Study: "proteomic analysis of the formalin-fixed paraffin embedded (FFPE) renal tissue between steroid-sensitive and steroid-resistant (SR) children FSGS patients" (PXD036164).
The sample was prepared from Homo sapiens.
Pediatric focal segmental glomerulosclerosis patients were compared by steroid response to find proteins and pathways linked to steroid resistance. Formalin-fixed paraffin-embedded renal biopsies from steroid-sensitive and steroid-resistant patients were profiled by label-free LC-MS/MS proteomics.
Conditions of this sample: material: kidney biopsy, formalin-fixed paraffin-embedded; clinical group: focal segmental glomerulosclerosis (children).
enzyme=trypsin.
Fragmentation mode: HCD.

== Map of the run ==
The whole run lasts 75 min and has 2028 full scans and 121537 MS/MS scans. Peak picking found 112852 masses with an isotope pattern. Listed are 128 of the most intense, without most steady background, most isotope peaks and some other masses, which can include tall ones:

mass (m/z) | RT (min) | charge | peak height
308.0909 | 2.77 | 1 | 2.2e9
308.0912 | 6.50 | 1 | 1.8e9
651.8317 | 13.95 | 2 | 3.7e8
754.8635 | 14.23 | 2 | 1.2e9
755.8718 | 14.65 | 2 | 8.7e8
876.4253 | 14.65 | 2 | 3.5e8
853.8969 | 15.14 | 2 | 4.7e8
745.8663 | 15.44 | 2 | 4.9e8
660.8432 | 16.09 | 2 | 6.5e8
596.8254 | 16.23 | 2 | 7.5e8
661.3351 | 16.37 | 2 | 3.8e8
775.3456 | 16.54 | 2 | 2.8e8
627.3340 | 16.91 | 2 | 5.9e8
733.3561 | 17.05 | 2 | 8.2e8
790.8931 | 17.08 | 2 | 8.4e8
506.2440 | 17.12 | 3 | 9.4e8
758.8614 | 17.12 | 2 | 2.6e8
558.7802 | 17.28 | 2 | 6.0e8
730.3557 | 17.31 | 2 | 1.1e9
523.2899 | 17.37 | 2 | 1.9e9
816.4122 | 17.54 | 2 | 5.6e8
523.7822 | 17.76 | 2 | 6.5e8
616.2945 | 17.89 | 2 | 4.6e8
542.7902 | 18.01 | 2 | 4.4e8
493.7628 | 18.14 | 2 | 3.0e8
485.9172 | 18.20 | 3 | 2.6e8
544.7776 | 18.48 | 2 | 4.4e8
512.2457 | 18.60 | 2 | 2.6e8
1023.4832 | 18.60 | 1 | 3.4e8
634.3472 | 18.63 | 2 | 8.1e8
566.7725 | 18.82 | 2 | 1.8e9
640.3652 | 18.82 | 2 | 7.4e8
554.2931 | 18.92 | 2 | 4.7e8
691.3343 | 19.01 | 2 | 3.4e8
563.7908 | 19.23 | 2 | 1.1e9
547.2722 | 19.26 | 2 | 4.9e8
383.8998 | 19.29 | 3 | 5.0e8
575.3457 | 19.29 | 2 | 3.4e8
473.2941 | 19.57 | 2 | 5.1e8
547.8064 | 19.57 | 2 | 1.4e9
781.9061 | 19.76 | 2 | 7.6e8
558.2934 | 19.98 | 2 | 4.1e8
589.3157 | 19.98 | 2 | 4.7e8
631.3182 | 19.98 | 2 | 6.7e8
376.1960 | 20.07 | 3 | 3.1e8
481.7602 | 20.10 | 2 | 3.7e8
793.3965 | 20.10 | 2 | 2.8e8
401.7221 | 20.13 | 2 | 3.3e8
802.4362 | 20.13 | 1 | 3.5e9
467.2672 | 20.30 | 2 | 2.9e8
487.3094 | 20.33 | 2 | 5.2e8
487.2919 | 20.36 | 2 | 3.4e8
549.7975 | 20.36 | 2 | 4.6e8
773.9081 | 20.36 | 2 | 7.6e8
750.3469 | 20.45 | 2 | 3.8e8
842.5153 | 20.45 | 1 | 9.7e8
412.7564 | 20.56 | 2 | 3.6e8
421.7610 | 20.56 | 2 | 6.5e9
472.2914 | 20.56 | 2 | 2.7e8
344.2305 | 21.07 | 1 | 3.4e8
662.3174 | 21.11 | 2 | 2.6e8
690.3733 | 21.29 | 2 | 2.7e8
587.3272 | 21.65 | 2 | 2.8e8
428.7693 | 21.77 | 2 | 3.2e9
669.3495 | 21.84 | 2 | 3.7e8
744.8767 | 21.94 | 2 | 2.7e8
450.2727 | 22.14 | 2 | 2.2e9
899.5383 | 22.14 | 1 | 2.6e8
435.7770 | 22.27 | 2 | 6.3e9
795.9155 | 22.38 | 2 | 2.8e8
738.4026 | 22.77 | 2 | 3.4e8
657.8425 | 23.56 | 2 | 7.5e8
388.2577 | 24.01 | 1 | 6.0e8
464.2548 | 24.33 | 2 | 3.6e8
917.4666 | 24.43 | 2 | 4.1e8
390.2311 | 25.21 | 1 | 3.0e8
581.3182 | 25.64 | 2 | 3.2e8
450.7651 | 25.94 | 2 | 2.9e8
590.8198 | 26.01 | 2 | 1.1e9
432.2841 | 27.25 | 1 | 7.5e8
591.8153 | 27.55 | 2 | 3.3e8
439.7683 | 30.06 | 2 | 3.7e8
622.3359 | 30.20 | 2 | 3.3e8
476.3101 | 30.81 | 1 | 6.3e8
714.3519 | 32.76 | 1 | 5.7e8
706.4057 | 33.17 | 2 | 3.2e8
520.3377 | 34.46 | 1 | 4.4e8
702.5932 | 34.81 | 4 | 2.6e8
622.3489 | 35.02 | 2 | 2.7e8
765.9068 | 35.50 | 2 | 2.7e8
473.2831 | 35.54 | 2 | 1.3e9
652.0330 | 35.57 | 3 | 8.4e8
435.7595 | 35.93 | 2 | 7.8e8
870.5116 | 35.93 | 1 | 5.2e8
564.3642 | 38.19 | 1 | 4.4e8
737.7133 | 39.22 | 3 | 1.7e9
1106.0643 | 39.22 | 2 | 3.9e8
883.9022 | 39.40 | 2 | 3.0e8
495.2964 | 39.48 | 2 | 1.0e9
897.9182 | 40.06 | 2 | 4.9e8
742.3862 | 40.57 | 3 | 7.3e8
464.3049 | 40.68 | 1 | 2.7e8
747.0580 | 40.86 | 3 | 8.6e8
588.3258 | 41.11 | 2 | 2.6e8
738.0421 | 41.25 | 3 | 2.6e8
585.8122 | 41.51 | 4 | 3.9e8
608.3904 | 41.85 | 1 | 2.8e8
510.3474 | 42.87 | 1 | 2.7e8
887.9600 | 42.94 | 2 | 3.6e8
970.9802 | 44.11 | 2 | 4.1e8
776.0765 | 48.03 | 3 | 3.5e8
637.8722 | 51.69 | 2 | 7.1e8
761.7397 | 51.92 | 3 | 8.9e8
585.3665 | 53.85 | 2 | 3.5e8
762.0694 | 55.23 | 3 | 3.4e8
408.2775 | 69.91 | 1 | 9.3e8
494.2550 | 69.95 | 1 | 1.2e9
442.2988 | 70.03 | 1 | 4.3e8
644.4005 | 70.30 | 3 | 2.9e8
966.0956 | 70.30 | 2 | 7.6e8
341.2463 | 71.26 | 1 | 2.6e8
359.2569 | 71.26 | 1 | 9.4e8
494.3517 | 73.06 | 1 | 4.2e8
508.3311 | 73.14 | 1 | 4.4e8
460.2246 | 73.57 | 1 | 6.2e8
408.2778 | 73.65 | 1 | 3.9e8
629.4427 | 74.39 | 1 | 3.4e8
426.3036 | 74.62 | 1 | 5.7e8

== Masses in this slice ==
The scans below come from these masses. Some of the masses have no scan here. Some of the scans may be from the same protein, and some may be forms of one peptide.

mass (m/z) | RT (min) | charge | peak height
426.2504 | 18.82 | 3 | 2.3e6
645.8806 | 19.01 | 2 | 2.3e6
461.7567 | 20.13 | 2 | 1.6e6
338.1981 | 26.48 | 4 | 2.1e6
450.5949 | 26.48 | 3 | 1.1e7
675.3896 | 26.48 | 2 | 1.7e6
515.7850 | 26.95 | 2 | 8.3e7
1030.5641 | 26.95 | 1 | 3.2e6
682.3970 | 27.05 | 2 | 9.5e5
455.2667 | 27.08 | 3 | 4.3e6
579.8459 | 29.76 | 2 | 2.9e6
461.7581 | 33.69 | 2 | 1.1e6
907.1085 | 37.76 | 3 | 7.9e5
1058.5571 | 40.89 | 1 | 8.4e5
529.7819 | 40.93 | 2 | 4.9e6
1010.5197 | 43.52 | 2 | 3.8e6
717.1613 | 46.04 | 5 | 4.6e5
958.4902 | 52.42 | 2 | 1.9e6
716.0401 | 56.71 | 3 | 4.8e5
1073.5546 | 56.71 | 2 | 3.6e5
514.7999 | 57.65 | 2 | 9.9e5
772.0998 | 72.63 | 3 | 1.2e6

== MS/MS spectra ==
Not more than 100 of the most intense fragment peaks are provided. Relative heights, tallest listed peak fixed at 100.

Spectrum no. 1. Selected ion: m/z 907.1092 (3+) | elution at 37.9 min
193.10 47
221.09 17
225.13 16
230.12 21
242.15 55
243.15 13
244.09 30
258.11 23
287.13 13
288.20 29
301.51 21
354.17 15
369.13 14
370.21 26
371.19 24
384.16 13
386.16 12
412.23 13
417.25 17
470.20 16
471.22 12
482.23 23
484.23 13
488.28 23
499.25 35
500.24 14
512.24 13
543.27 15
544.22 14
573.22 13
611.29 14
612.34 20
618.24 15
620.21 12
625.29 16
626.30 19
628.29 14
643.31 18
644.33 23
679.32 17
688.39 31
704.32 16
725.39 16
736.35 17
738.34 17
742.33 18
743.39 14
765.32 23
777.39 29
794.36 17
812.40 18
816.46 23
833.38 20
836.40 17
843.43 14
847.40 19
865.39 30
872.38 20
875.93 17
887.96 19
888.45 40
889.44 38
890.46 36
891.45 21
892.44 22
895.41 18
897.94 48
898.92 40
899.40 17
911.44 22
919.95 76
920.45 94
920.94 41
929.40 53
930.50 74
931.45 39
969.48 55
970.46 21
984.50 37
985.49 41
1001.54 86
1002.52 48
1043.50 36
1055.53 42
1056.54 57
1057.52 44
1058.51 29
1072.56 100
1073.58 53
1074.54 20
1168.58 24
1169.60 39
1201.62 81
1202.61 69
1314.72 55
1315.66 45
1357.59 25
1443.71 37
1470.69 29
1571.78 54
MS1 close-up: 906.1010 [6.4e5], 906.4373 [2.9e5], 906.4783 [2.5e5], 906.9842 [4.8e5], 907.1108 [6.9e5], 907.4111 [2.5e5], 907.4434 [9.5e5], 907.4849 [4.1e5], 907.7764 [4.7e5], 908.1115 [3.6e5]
Call: GYENGNFVGPTIISNVKPNM[Oxidation]TC[Carbamidomethyl]YK 90%
Annotation: 193.10 [a2], 221.09 [b2], 470.20 [y3], 679.32 [y11^2], 887.96 [y16-CH4SO^2], 891.45 [y15^2], 911.44 [y16-NH3^2], 919.95 [y16^2], 920.45 [y16^2 M+1], 929.40 [y7], 969.48 [y17^2], 1470.69 [y12]

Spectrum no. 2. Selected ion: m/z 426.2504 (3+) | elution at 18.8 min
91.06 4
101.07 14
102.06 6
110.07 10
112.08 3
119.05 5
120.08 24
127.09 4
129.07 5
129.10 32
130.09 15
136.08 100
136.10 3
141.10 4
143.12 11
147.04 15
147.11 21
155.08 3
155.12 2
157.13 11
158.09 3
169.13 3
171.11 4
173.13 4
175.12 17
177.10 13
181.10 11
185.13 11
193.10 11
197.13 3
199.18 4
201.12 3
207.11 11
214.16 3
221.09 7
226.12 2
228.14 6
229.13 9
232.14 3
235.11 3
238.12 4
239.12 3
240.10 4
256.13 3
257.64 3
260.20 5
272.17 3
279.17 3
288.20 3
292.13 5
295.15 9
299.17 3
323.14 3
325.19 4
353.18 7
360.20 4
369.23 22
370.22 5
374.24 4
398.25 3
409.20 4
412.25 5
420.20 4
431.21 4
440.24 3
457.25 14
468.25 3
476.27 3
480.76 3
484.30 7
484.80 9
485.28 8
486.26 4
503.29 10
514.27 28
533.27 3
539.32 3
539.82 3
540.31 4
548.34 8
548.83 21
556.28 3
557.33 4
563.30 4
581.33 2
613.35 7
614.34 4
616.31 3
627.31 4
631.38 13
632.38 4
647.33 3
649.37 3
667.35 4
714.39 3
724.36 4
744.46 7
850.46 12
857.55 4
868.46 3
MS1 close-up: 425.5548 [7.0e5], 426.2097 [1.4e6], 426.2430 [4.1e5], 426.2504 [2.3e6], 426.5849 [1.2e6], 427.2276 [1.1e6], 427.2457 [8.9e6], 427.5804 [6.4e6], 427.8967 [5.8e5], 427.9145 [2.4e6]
Call: YQQLIKENLK 99%
Annotation: 101.07 [Imm-Q], 102.06 [Imm-E], 129.10 [y1-H2O], 130.09 [y1-NH3], 136.08 [Imm-Y], 147.11 [y1], 260.20 [y2], 292.13 [b2], 374.24 [y3], 484.30 [y8-H2O^2], 484.80 [y8-NH3^2], 486.26 [y4-NH3], 503.29 [y4], 533.27 [b4], 548.34 [y9-H2O^2], 548.83 [y9-NH3^2], 557.33 [y9^2], 631.38 [y5], 744.46 [y6], 857.55 [y7]
Probably mixed in: IAVQPGTVGPQGR [z=3] - 175.12 [y1], 185.13 [b2], 232.14 [y2], 360.20 [y3], 412.25 [b4], 457.25 [y4], 514.27 [y5], 714.39 [y7]

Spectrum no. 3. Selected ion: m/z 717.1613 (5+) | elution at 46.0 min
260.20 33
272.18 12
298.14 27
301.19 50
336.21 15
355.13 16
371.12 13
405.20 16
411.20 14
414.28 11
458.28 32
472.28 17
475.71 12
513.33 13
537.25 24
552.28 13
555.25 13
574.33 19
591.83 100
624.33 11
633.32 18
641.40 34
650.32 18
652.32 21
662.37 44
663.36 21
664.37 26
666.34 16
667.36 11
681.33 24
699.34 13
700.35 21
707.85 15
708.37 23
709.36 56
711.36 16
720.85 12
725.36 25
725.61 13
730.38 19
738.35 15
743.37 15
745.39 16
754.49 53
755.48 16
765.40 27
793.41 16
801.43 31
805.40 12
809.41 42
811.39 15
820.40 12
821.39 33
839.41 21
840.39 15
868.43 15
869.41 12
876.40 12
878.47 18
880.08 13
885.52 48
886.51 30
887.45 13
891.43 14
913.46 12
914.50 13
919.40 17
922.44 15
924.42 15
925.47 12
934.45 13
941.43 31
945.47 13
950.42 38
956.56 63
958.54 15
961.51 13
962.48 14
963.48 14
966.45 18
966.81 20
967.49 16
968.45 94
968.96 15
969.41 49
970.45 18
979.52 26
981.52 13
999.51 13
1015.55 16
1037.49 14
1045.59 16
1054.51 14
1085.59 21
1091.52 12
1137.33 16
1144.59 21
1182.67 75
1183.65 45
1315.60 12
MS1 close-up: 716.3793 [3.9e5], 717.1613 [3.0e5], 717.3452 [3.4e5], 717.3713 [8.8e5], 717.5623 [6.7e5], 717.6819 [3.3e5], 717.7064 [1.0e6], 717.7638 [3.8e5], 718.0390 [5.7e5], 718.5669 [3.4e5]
Call: LLQDSGAPDGTLNIIHGQHEAVNFIC[Carbamidomethyl]DH[Carbamidomethyl]PDIK 30%; alternatively LLQDSGAPDGTLNIIHGQHEAVNFIC[Carbamidomethyl]D[Carbamidomethyl]HPDIK 5%; alternatively none of these 65%
Annotation (best match): 260.20 [y2], 472.28 [y4], 699.34 [y11-NH3^2], 707.85 [y11^2], 743.37 [y12^2], 805.40 [y20^3], 876.40 [y14^2], 934.45 [b26^3], 966.45 [y25^3], 968.96 [y16^2], 1037.49 [y17^2], 1054.51 [y8], 1315.60 [y10]

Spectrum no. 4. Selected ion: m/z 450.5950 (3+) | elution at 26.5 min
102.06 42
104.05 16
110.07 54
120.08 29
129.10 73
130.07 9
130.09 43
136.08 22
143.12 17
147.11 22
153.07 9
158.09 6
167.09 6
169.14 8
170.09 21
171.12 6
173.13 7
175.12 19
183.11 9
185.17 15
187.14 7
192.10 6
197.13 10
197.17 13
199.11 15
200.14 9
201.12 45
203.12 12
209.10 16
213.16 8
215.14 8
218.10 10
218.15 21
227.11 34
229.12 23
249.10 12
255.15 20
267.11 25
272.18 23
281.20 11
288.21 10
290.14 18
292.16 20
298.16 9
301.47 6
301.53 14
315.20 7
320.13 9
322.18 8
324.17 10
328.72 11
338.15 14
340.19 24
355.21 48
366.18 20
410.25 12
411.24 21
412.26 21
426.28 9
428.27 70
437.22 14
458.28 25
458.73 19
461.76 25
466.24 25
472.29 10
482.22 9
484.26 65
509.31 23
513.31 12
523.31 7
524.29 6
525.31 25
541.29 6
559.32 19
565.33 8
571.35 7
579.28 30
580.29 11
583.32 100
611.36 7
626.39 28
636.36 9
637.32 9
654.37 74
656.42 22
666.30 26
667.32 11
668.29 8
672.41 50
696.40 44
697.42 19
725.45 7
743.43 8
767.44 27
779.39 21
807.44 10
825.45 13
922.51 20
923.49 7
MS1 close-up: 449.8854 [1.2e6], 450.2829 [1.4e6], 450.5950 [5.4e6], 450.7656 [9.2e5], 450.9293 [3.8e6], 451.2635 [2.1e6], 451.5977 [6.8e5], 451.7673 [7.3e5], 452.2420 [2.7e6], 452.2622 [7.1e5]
Call: KWLPELVEHAK 99%
Annotation: 102.06 [Imm-E], 110.07 [Imm-H], 129.10 [y1-H2O], 130.09 [y1-NH3], 147.11 [y1], 158.09 [b2^2], 185.17 [int(LV-CO)], 199.11 [int(PE-CO)], 200.14 [y2-H2O], 201.12 [y2-NH3], 209.10 [int(HA)], 213.16 [int(LV)], 218.15 [y2], 227.11 [int(PE)], 229.12 [int(VE)], 249.10 [int(EH-H2O)], 267.11 [int(EH)], 292.16 [y5^2], 298.16 [b2-NH3], 320.13 [int(EHA-H2O)], 338.15 [int(EHA)], 340.19 [y6-NH3^2], 355.21 [y3], 410.25 [b3-H2O], 411.24 [b3-NH3], 428.27 [b3], 461.76 [y8^2], 466.24 [y4-H2O], 484.26 [y4], 525.31 [b4], 583.32 [y5], 636.36 [b5-H2O], 637.32 [b5-NH3], 654.37 [b5], 696.40 [y6], 767.44 [b6], 807.44 [y7-H2O], 825.45 [y7], 922.51 [y8]
Probably mixed in: NMSVHLSPC[Carbamidomethyl]FR [z=3] - 175.12 [y1], 482.22 [y3], 579.28 [y4], 666.30 [y5], 779.39 [y6]

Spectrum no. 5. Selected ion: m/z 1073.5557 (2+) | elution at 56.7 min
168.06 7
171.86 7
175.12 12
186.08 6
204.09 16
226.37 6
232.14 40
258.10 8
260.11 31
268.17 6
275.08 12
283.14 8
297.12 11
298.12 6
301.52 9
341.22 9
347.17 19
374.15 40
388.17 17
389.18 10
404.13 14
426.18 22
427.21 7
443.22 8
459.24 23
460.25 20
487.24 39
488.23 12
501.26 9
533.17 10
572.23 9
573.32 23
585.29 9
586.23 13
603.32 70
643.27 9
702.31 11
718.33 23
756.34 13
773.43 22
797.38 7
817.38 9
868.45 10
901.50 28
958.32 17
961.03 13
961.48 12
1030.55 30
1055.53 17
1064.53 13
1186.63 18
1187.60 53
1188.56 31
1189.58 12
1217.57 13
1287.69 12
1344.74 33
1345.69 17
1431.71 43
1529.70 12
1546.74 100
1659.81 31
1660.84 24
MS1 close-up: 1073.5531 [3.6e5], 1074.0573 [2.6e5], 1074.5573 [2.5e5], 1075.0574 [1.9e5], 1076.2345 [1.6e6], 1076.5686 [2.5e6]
Call: VC[Carbamidomethyl]NLIDSGTK[Formyl]EGASILLDGR 90%
Annotation: 175.12 [y1], 232.14 [y2], 260.11 [b2], 341.22 [int(NLI)], 347.17 [y3], 374.15 [b3], 388.17 [int(C[Carbamidomethyl]NL)], 443.22 [y4-NH3], 459.24 [a4], 460.25 [y4], 487.24 [b4], 573.32 [y5], 901.50 [y9], 1030.55 [y10], 1064.53 [precursor-H2O^2], 1186.63 [y11], 1287.69 [y12], 1344.74 [y13]

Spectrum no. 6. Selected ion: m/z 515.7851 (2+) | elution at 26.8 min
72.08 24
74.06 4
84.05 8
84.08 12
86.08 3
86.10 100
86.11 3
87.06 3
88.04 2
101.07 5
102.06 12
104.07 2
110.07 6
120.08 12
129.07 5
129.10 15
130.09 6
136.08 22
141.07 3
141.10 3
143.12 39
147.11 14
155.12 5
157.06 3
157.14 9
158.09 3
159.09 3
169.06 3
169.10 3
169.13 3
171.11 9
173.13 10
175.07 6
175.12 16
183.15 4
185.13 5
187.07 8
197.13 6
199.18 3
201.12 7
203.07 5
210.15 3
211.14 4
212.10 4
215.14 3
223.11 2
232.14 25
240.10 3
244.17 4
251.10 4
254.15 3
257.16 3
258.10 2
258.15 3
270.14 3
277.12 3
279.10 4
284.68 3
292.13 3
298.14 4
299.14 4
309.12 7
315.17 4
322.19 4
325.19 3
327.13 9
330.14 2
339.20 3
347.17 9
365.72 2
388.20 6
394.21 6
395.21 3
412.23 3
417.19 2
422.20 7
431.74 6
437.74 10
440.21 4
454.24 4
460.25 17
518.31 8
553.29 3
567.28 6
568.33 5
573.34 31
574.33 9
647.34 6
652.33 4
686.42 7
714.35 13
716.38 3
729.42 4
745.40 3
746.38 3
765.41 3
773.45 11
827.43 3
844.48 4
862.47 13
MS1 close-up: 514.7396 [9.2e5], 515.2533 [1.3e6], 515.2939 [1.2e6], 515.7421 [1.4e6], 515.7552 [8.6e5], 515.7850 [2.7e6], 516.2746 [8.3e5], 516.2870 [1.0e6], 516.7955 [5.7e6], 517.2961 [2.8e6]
Compared with scan 5, this peptide measures about 1115.54 Da lighter. Recurring here: scan 5's y1, y2, y3, y4 and y5.
Call: EGASILLDGR 99%
Annotation: 84.05 [Imm-E-H2O], 86.10 [Imm-L/I], 88.04 [Imm-D], 102.06 [a1], 158.09 [y1-NH3], 169.06 [b2-H2O], 175.12 [y1], 187.07 [b2], 232.14 [y2], 240.10 [b3-H2O], 327.13 [b4-H2O], 330.14 [y3-NH3], 347.17 [y3], 460.25 [y4], 553.29 [b6-H2O], 573.34 [y5], 686.42 [y6], 773.45 [y7], 844.48 [y8]

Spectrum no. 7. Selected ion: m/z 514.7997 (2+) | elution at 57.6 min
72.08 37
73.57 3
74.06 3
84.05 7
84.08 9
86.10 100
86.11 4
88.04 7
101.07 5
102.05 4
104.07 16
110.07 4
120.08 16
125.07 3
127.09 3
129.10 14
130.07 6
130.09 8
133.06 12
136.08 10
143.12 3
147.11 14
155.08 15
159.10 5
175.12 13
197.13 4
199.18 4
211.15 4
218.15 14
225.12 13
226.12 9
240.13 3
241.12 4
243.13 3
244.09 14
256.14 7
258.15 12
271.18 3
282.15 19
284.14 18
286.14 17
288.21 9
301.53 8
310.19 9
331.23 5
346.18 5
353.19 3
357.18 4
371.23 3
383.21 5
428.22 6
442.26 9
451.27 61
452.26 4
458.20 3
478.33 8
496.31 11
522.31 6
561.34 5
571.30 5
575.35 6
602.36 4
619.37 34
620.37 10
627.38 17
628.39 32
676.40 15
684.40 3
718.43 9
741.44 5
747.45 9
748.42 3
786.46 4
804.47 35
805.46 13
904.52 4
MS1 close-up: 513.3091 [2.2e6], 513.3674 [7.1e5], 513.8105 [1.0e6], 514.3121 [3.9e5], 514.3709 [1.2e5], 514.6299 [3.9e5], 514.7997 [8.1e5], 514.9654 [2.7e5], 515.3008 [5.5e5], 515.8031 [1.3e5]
Call: [Formyl]-VPGATMLLAK 85%; alternatively none of these 15%
Annotation: 72.08 [Imm-V], 74.06 [Imm-T], 84.08 [Imm-K-NH3], 86.10 [Imm-L/I], 127.09 [int(PG-CO)], 129.10 [y1-H2O], 130.09 [y1-NH3], 147.11 [y1], 155.08 [int(PG)], 197.13 [a2], 218.15 [y2], 225.12 [b2], 226.12 [int(PGA)], 282.15 [b3], 331.23 [y3], 346.18 [int(TML)], 353.19 [b4], 442.26 [y9-H2O^2], 451.27 [y9^2], 571.30 [int(PGATML)], 575.35 [y5], 676.40 [y6], 747.45 [y7], 786.46 [y8-H2O], 804.47 [y8]

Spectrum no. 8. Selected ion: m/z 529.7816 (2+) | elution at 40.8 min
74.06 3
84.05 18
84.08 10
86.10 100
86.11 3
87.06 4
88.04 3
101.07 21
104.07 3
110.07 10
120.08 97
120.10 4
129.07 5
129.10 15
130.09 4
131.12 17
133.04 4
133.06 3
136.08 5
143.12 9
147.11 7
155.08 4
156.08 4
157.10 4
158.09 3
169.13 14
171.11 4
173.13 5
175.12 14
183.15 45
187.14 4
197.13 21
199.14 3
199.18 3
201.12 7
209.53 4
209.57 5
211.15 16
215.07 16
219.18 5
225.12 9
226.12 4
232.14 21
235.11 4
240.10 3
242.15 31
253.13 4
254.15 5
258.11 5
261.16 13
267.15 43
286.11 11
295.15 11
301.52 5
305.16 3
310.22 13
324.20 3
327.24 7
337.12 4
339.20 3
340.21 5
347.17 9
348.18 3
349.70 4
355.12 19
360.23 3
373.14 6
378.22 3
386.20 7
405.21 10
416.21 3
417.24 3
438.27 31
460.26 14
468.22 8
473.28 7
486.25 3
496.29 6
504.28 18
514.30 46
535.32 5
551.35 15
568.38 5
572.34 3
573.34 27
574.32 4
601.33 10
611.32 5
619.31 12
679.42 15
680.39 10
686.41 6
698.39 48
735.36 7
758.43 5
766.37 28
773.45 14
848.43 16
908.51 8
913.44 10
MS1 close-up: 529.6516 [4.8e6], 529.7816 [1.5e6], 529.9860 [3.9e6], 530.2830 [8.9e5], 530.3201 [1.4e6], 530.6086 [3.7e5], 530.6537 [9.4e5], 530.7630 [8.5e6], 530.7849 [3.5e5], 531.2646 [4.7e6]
Against scan 6, this peptide measures about 27.99 Da heavier. Shared peaks include scan 6's y1, y2, y3, y4, y5, y6 and y7. Shifted by that mass: scan 6's b2 to 215.07.
Call: [Formyl]-EGASILLDGR 85%; alternatively none of these 15%
Annotation: 84.05 [Imm-E-H2O], 86.10 [Imm-L/I], 88.04 [Imm-D], 158.09 [y1-NH3], 175.12 [y1], 215.07 [b2], 232.14 [y2], 258.11 [a3], 286.11 [b3], 347.17 [y3], 355.12 [b4-H2O], 373.14 [b4], 378.22 [y7-H2O^2], 460.26 [y4], 468.22 [b5-H2O], 573.34 [y5], 686.41 [y6], 773.45 [y7]

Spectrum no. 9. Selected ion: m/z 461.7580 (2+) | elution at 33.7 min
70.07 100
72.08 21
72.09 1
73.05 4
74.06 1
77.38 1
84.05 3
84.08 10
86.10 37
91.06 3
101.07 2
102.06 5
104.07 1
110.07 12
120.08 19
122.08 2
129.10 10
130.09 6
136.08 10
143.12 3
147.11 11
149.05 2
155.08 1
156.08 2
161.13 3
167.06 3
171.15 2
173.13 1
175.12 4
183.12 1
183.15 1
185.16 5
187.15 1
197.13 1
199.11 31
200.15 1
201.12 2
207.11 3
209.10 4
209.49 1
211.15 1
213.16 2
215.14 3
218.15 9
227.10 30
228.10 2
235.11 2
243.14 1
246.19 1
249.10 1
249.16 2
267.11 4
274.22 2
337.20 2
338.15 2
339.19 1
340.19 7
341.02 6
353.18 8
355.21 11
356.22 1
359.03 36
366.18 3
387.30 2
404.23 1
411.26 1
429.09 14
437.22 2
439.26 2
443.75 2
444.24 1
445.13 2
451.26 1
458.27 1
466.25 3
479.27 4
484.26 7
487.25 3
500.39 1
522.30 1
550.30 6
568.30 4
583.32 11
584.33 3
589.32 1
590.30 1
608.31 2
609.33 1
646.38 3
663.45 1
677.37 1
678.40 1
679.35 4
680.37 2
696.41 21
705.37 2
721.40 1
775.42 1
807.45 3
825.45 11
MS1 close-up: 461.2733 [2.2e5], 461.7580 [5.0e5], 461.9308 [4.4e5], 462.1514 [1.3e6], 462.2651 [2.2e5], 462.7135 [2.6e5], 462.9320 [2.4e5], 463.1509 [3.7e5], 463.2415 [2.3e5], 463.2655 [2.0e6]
Against scan 4, the neutral mass is about 427.26 Da lighter. Shared peaks include scan 4's y1, y2, y3, y4, y5, y6 and y7. Shifted by that mass: that scan's b5 to 227.10 (b2 here).
Call: PELVEHAK 99%
Annotation: 70.07 [Imm-P], 72.08 [Imm-V], 84.05 [Imm-E-H2O], 84.08 [Imm-K-NH3], 86.10 [Imm-L/I], 102.06 [Imm-E], 110.07 [Imm-H], 129.10 [y1-H2O], 130.09 [y1-NH3], 147.11 [y1], 185.16 [int(LV-CO)], 199.11 [a2], 201.12 [y2-NH3], 209.10 [int(HA)], 213.16 [int(LV)], 215.14 [int(EL-CO)], 218.15 [y2], 227.10 [b2], 243.14 [int(EL)], 267.11 [int(EH)], 337.20 [y3-H2O], 340.19 [b3], 353.18 [b6^2], 355.21 [y3], 366.18 [int(VEH)], 411.26 [a4], 437.22 [int(VEHA)], 439.26 [b4], 466.25 [y4-H2O], 479.27 [int(LVEH)], 484.26 [y4], 568.30 [b5], 583.32 [y5], 678.40 [y6-H2O], 696.41 [y6], 807.45 [y7-H2O], 825.45 [y7]

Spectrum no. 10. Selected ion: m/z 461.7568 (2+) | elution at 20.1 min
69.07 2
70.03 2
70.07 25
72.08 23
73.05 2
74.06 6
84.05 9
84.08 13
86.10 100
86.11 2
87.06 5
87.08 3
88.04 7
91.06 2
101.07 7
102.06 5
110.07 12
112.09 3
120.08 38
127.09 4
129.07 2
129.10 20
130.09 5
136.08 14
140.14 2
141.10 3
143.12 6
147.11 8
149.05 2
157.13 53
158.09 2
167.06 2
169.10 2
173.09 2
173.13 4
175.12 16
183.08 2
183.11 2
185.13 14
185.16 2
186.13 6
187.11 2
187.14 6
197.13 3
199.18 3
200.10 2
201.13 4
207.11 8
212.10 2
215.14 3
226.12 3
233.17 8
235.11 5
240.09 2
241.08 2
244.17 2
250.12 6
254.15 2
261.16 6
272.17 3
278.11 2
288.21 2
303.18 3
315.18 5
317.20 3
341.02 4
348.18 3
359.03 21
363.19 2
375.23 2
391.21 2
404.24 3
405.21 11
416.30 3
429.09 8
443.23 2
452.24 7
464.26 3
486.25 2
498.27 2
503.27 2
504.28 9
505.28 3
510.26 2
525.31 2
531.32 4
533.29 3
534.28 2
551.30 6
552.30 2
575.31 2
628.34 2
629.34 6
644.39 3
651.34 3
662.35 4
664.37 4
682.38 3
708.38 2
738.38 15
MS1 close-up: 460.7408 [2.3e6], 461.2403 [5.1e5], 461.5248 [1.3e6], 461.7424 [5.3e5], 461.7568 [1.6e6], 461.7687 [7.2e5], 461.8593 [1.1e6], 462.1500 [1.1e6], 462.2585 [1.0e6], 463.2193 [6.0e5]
Call: AISFVGSNK 99%
Annotation: 72.08 [Imm-V], 84.08 [Imm-K-NH3], 86.10 [Imm-L/I], 87.06 [Imm-N], 120.08 [Imm-F], 129.10 [y1-H2O], 130.09 [y1-NH3], 147.11 [y1], 157.13 [a2], 173.13 [int(IS-CO)], 183.11 [int(IS-H2O)], 185.13 [b2], 201.13 [int(IS)], 207.11 [int(SF-CO)], 235.11 [int(SF)], 244.17 [a3], 254.15 [b3-H2O], 261.16 [y2], 272.17 [b3], 348.18 [y3], 405.21 [y4], 504.28 [y5], 575.31 [b6], 651.34 [y6], 662.35 [b7], 738.38 [y7]

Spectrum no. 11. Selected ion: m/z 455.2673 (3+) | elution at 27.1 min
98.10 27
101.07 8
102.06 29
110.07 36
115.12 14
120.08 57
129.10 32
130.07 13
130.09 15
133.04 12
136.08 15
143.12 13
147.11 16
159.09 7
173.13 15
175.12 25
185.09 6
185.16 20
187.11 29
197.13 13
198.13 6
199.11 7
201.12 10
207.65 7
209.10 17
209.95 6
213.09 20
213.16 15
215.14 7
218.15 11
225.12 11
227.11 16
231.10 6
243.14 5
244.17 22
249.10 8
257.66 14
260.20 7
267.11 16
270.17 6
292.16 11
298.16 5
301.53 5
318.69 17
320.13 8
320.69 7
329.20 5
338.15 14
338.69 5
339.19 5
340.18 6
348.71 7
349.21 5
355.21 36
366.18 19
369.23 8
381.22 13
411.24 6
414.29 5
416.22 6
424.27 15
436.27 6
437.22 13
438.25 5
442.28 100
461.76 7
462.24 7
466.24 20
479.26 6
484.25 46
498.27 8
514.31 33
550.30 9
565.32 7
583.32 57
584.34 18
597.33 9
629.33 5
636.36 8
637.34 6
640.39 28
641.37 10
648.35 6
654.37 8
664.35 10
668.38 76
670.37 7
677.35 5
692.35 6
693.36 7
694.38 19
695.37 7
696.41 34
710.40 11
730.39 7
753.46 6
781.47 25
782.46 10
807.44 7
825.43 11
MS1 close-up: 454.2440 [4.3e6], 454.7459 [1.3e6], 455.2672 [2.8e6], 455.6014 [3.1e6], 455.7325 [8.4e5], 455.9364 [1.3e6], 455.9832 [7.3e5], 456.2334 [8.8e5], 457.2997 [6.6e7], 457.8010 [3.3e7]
Compared with scan 4, the neutral mass is about 14.02 Da heavier. Recurring here: scan 4's y1, y2, y3, y4, y5, y5^2, y6 and y8^2. Moved by the same mass: scan 4's b3 to 442.28, b5 to 668.38, b6 to 781.47.
Call: K[Methyl]WLPELVEHAK 90%
Annotation: 102.06 [Imm-E], 110.07 [Imm-H], 115.12 [a1], 129.10 [y1-H2O], 130.09 [y1-NH3], 147.11 [y1], 159.09 [Imm-W], 201.12 [y2-NH3], 218.15 [y2], 270.17 [b4^2], 292.16 [y5^2], 329.20 [b2], 348.71 [y6^2], 355.21 [y3], 366.18 [int(VEH)], 414.29 [a3], 424.27 [b3-H2O], 437.22 [int(VEHA)], 442.28 [b3], 461.76 [y8^2], 466.24 [y4-H2O], 484.25 [y4], 565.32 [y5-H2O], 583.32 [y5], 640.39 [a5], 668.38 [b5], 696.41 [y6], 781.47 [b6], 807.44 [y7-H2O]

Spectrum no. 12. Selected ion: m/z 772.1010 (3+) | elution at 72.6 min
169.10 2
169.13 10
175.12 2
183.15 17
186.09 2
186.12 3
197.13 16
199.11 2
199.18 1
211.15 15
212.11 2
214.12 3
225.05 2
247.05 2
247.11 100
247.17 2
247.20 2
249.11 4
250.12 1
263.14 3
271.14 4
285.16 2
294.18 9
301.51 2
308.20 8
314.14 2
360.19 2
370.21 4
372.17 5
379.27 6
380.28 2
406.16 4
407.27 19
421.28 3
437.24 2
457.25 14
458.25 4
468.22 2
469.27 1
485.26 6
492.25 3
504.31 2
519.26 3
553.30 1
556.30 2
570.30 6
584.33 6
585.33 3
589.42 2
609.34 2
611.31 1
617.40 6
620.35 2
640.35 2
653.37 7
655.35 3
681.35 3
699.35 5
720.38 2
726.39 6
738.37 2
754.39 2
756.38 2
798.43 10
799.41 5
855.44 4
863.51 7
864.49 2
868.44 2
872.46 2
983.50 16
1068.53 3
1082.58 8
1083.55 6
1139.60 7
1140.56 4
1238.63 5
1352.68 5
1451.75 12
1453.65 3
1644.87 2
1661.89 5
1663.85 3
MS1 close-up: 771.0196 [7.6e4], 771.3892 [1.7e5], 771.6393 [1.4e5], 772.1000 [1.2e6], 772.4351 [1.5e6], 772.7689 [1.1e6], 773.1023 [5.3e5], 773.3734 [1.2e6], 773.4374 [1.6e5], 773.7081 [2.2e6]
Call: YAHLVDVGQVGVNVPIPVPLPM 99%
Annotation: 169.13 [int(VP-CO)], 183.15 [int(PI-CO)], 186.09 [int(GQ)], 186.12 [int(VN-CO)], 197.13 [int(VP)], 211.15 [int(PI)], 214.12 [int(VN)], 247.11 [y2], 271.14 [int(GVN)], 285.16 [int(VGQ)], 294.18 [int(PVP)], 308.20 [int(PIP)], 360.19 [y3], 370.21 [int(VGVN)], 372.17 [b3], 407.27 [int(VPIP)], 457.25 [y4], 485.26 [b4], 492.25 [b9^2], 570.30 [b11^2], 584.33 [b5], 611.31 [b12-NH3^2], 617.40 [int(PIPVPL)], 653.37 [y6], 699.35 [b6], 726.39 [b14^2], 798.43 [b7], 855.44 [b8], 863.51 [y8], 983.50 [b9], 1082.58 [b10], 1139.60 [b11], 1238.63 [b12], 1352.68 [b13], 1451.75 [b14], 1644.87 [b16-NH3], 1661.89 [b16]

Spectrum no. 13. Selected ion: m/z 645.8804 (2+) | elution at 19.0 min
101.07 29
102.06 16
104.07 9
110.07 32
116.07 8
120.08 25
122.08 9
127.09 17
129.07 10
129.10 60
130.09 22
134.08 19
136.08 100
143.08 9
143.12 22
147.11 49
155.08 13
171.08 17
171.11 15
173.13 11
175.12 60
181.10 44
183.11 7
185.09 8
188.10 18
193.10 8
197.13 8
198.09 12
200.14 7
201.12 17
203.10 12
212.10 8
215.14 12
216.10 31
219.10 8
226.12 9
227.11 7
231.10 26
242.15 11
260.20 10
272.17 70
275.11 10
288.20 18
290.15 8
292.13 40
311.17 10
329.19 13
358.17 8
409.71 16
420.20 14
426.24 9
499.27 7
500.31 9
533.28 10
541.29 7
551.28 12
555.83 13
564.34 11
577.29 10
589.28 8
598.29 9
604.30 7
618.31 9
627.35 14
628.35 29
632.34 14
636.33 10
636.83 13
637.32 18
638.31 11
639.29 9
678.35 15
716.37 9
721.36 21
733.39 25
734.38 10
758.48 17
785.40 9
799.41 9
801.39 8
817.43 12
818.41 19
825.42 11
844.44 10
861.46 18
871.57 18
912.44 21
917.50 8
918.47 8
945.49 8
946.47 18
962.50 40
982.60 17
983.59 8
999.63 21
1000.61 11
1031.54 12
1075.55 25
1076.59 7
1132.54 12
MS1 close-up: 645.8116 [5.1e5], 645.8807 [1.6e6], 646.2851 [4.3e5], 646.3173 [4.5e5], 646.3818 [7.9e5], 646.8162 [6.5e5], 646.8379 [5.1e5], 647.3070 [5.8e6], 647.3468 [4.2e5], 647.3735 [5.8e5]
Against scan 2, this peptide measures about 14.02 Da heavier. Shared peaks include scan 2's b2, b4, y1 and y2. Shifted by that mass, divided by the ion's charge: scan 2's y6 to 758.48, y7 to 871.57, y9^2 to 564.34.
Call: YQQLIK[Methyl]ENLK 65%; alternatively YQQLIKE[Methyl]NLK 20%; alternatively none of these 15%
Annotation (best match): 101.07 [Imm-Q], 102.06 [Imm-E], 129.10 [y1-H2O], 130.09 [y1-NH3], 136.08 [Imm-Y], 147.11 [y1], 260.20 [y2], 275.11 [b2-NH3], 292.13 [b2], 420.20 [b3], 500.31 [y8^2], 533.28 [b4], 555.83 [y9-NH3^2], 564.34 [y9^2], 628.35 [b5-H2O], 758.48 [y6], 871.57 [y7], 917.50 [b7], 982.60 [y8-NH3], 999.63 [y8], 1031.54 [b8]

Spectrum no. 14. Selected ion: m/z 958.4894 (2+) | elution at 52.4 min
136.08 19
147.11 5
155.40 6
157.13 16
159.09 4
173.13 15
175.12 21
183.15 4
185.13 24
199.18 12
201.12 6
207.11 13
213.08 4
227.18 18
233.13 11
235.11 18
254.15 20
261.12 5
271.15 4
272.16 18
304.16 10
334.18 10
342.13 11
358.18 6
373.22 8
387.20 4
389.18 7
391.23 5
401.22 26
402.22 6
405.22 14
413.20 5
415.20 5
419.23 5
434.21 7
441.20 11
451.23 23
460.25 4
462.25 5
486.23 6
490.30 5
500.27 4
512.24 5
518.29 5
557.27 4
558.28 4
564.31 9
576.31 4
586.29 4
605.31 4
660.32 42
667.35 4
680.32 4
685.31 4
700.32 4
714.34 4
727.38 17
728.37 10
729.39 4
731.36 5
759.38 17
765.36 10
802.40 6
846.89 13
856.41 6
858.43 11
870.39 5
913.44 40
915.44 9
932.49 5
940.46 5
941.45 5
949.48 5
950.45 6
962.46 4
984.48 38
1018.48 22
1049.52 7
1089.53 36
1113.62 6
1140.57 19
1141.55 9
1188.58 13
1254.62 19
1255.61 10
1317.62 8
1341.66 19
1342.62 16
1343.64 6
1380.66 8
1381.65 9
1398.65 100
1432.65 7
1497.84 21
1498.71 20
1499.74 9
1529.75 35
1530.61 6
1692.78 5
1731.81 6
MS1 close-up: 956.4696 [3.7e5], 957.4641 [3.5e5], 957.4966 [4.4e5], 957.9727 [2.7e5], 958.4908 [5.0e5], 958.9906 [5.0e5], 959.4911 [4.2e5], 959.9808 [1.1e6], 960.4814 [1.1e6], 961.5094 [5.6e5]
Against scan 10, this peptide measures about 993.47 Da heavier. Recurring here: that scan's b2 and b3. Shifted by that mass: that scan's y1 to 1140.57 (y9 here), y2 to 1254.62 (y10 here), y3 to 1341.66 (y11 here).
Call: AISFVGSNK[Formyl]AGEYIFER 90%
Annotation: 136.08 [Imm-Y], 157.13 [a2], 173.13 [int(IS-CO)], 175.12 [y1], 185.13 [b2], 201.12 [int(IS)], 207.11 [int(SF-CO)], 235.11 [int(SF)], 254.15 [b3-H2O], 272.16 [b3], 304.16 [y2], 334.18 [int(SFV)], 391.23 [a4], 401.22 [b4-H2O], 415.20 [int(GSNK[Formyl])], 419.23 [b4], 451.23 [y3], 518.29 [b5], 564.31 [y4], 586.29 [b12-H2O^2], 727.38 [y5], 759.38 [b8-NH3], 856.41 [y6], 913.44 [y7], 932.49 [b9], 949.48 [precursor-H2O^2], 984.48 [y8], 1140.57 [y9], 1254.62 [y10], 1341.66 [y11], 1380.66 [y12-H2O], 1381.65 [y12-NH3], 1398.65 [y12], 1731.81 [y15]

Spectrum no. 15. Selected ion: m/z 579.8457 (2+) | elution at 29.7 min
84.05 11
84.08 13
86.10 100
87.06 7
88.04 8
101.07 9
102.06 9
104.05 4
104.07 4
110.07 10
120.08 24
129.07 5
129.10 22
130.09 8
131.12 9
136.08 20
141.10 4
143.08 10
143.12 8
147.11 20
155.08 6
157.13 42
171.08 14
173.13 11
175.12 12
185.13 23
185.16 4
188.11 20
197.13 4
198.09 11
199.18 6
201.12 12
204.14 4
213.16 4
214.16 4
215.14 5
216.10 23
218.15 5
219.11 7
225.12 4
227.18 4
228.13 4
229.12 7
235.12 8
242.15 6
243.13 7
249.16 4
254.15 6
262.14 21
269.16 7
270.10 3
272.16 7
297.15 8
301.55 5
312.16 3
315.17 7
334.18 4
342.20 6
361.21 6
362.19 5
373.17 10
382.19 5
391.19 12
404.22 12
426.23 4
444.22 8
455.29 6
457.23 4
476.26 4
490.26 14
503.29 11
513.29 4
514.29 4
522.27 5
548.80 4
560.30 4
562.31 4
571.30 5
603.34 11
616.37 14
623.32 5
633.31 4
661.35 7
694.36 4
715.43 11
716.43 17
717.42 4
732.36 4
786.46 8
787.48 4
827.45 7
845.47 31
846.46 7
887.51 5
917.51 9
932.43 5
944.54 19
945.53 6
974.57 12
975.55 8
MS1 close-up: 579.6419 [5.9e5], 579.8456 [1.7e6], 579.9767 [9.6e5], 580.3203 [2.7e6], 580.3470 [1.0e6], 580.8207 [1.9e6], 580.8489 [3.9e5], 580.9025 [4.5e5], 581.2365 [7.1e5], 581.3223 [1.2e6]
Call: ALSTAVLVGEAK 99%
Annotation: 84.05 [Imm-E-H2O], 84.08 [Imm-K-NH3], 86.10 [Imm-L/I], 102.06 [Imm-E], 129.10 [y1-H2O], 130.09 [y1-NH3], 147.11 [y1], 157.13 [a2], 185.13 [b2], 201.12 [y2-NH3], 218.15 [y2], 254.15 [b3-H2O], 272.16 [b3], 404.22 [y4], 426.23 [b5-H2O], 503.29 [y5], 616.37 [y6], 715.43 [y7], 786.46 [y8], 887.51 [y9], 974.57 [y10]

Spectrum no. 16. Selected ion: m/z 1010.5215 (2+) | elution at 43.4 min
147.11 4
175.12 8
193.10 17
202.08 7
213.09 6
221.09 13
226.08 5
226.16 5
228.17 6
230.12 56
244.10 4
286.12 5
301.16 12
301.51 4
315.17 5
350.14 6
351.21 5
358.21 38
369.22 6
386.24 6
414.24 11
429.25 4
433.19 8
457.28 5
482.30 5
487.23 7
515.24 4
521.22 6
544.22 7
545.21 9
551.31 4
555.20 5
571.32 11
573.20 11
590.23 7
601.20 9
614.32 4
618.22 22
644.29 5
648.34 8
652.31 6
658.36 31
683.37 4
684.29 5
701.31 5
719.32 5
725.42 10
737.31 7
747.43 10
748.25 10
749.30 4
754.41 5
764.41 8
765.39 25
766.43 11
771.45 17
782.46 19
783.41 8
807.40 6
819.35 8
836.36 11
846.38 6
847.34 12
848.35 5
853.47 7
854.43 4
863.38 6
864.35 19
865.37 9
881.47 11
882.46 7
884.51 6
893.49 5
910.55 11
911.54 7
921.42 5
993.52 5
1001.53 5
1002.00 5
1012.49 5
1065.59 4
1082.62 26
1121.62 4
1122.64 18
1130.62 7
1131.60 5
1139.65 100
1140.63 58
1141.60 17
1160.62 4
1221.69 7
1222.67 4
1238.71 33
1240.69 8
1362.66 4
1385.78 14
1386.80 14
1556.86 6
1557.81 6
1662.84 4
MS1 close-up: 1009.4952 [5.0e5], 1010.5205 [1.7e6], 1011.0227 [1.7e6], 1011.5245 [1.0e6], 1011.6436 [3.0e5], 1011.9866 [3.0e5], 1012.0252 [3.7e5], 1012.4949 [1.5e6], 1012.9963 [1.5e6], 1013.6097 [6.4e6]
Call: GYENGNFVGPTIISNVKPN 99%
Annotation: 193.10 [a2], 202.08 [int(SN)], 213.09 [y2-NH3], 221.09 [b2], 226.08 [int(EN-H2O)], 226.16 [int(KP)], 228.17 [int(VK)], 230.12 [y2], 244.10 [int(EN)], 286.12 [int(NGN)], 350.14 [b3], 358.21 [y3], 369.22 [int(GPTI)], 414.24 [int(ISNV)], 457.28 [y4], 571.32 [y5], 618.22 [b6-NH3], 658.36 [y6], 754.41 [y7-NH3], 771.45 [y7], 863.38 [b8-H2O], 864.35 [b8-NH3], 884.51 [y8], 1001.53 [precursor-H2O^2], 1002.00 [precursor-NH3^2], 1065.59 [y10-NH3], 1082.62 [y10], 1121.62 [y11-H2O], 1122.64 [y11-NH3], 1139.65 [y11], 1221.69 [y12-NH3], 1238.71 [y12], 1362.66 [b13], 1385.78 [y13], 1386.80 [y13 M+1], 1556.86 [y15], 1662.84 [b16]

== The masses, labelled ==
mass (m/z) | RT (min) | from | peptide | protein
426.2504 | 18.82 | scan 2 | YQQLIKENLK | ALDH6A1
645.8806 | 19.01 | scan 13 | YQQLIK[Methyl]ENLK (site uncertain) | ALDH6A1
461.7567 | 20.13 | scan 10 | AISFVGSNK | ALDH6A1
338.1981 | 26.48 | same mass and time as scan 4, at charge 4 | KWLPELVEHAK | ALDH6A1
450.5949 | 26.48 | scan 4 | KWLPELVEHAK | ALDH6A1
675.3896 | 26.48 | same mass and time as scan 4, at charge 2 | KWLPELVEHAK | ALDH6A1
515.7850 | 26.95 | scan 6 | EGASILLDGR | ALDH6A1
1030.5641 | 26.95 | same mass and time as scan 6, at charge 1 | EGASILLDGR | ALDH6A1
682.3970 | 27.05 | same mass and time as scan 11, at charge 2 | K[Methyl]WLPELVEHAK | ALDH6A1
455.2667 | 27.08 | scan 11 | K[Methyl]WLPELVEHAK | ALDH6A1
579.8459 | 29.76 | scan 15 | ALSTAVLVGEAK | ALDH6A1
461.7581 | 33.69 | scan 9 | PELVEHAK | ALDH6A1
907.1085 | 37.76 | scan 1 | GYENGNFVGPTIISNVKPNM[Oxidation]TC[Carbamidomethyl]YK | ALDH6A1
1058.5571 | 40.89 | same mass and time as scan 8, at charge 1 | [Formyl]-EGASILLDGR | ALDH6A1
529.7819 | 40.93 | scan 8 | [Formyl]-EGASILLDGR | ALDH6A1
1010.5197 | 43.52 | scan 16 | GYENGNFVGPTIISNVKPN | ALDH6A1
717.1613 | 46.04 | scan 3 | LLQDSGAPDGTLNIIHGQHEAVNFIC[Carbamidomethyl]DH[Carbamidomethyl]PDIK (only a guess) | ALDH6A1, if the peptide is right
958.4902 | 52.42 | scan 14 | AISFVGSNK[Formyl]AGEYIFER | ALDH6A1
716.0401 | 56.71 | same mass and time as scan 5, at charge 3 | VC[Carbamidomethyl]NLIDSGTK[Formyl]EGASILLDGR | ALDH6A1
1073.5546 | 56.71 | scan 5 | VC[Carbamidomethyl]NLIDSGTK[Formyl]EGASILLDGR | ALDH6A1
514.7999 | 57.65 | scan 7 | [Formyl]-VPGATMLLAK | ALDH6A1
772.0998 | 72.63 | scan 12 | YAHLVDVGQVGVNVPIPVPLPM | ALDH6A1

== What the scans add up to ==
- Scans 1, 2, 4, 5, 6, 7, 8, 9, 10, 11, 12, 13, 14, 15 and 16: 12 peptides of Methylmalonate-semialdehyde/malonate-semialdehyde dehydrogenase [acylating], mitochondrial (ALDH6A1, Q02252). These scans cover residues 108-117, 214-223, 256-272, 319-341, 367-386, 392-415 and 460-481 of its 535 residues. Scan 3 may belong here too.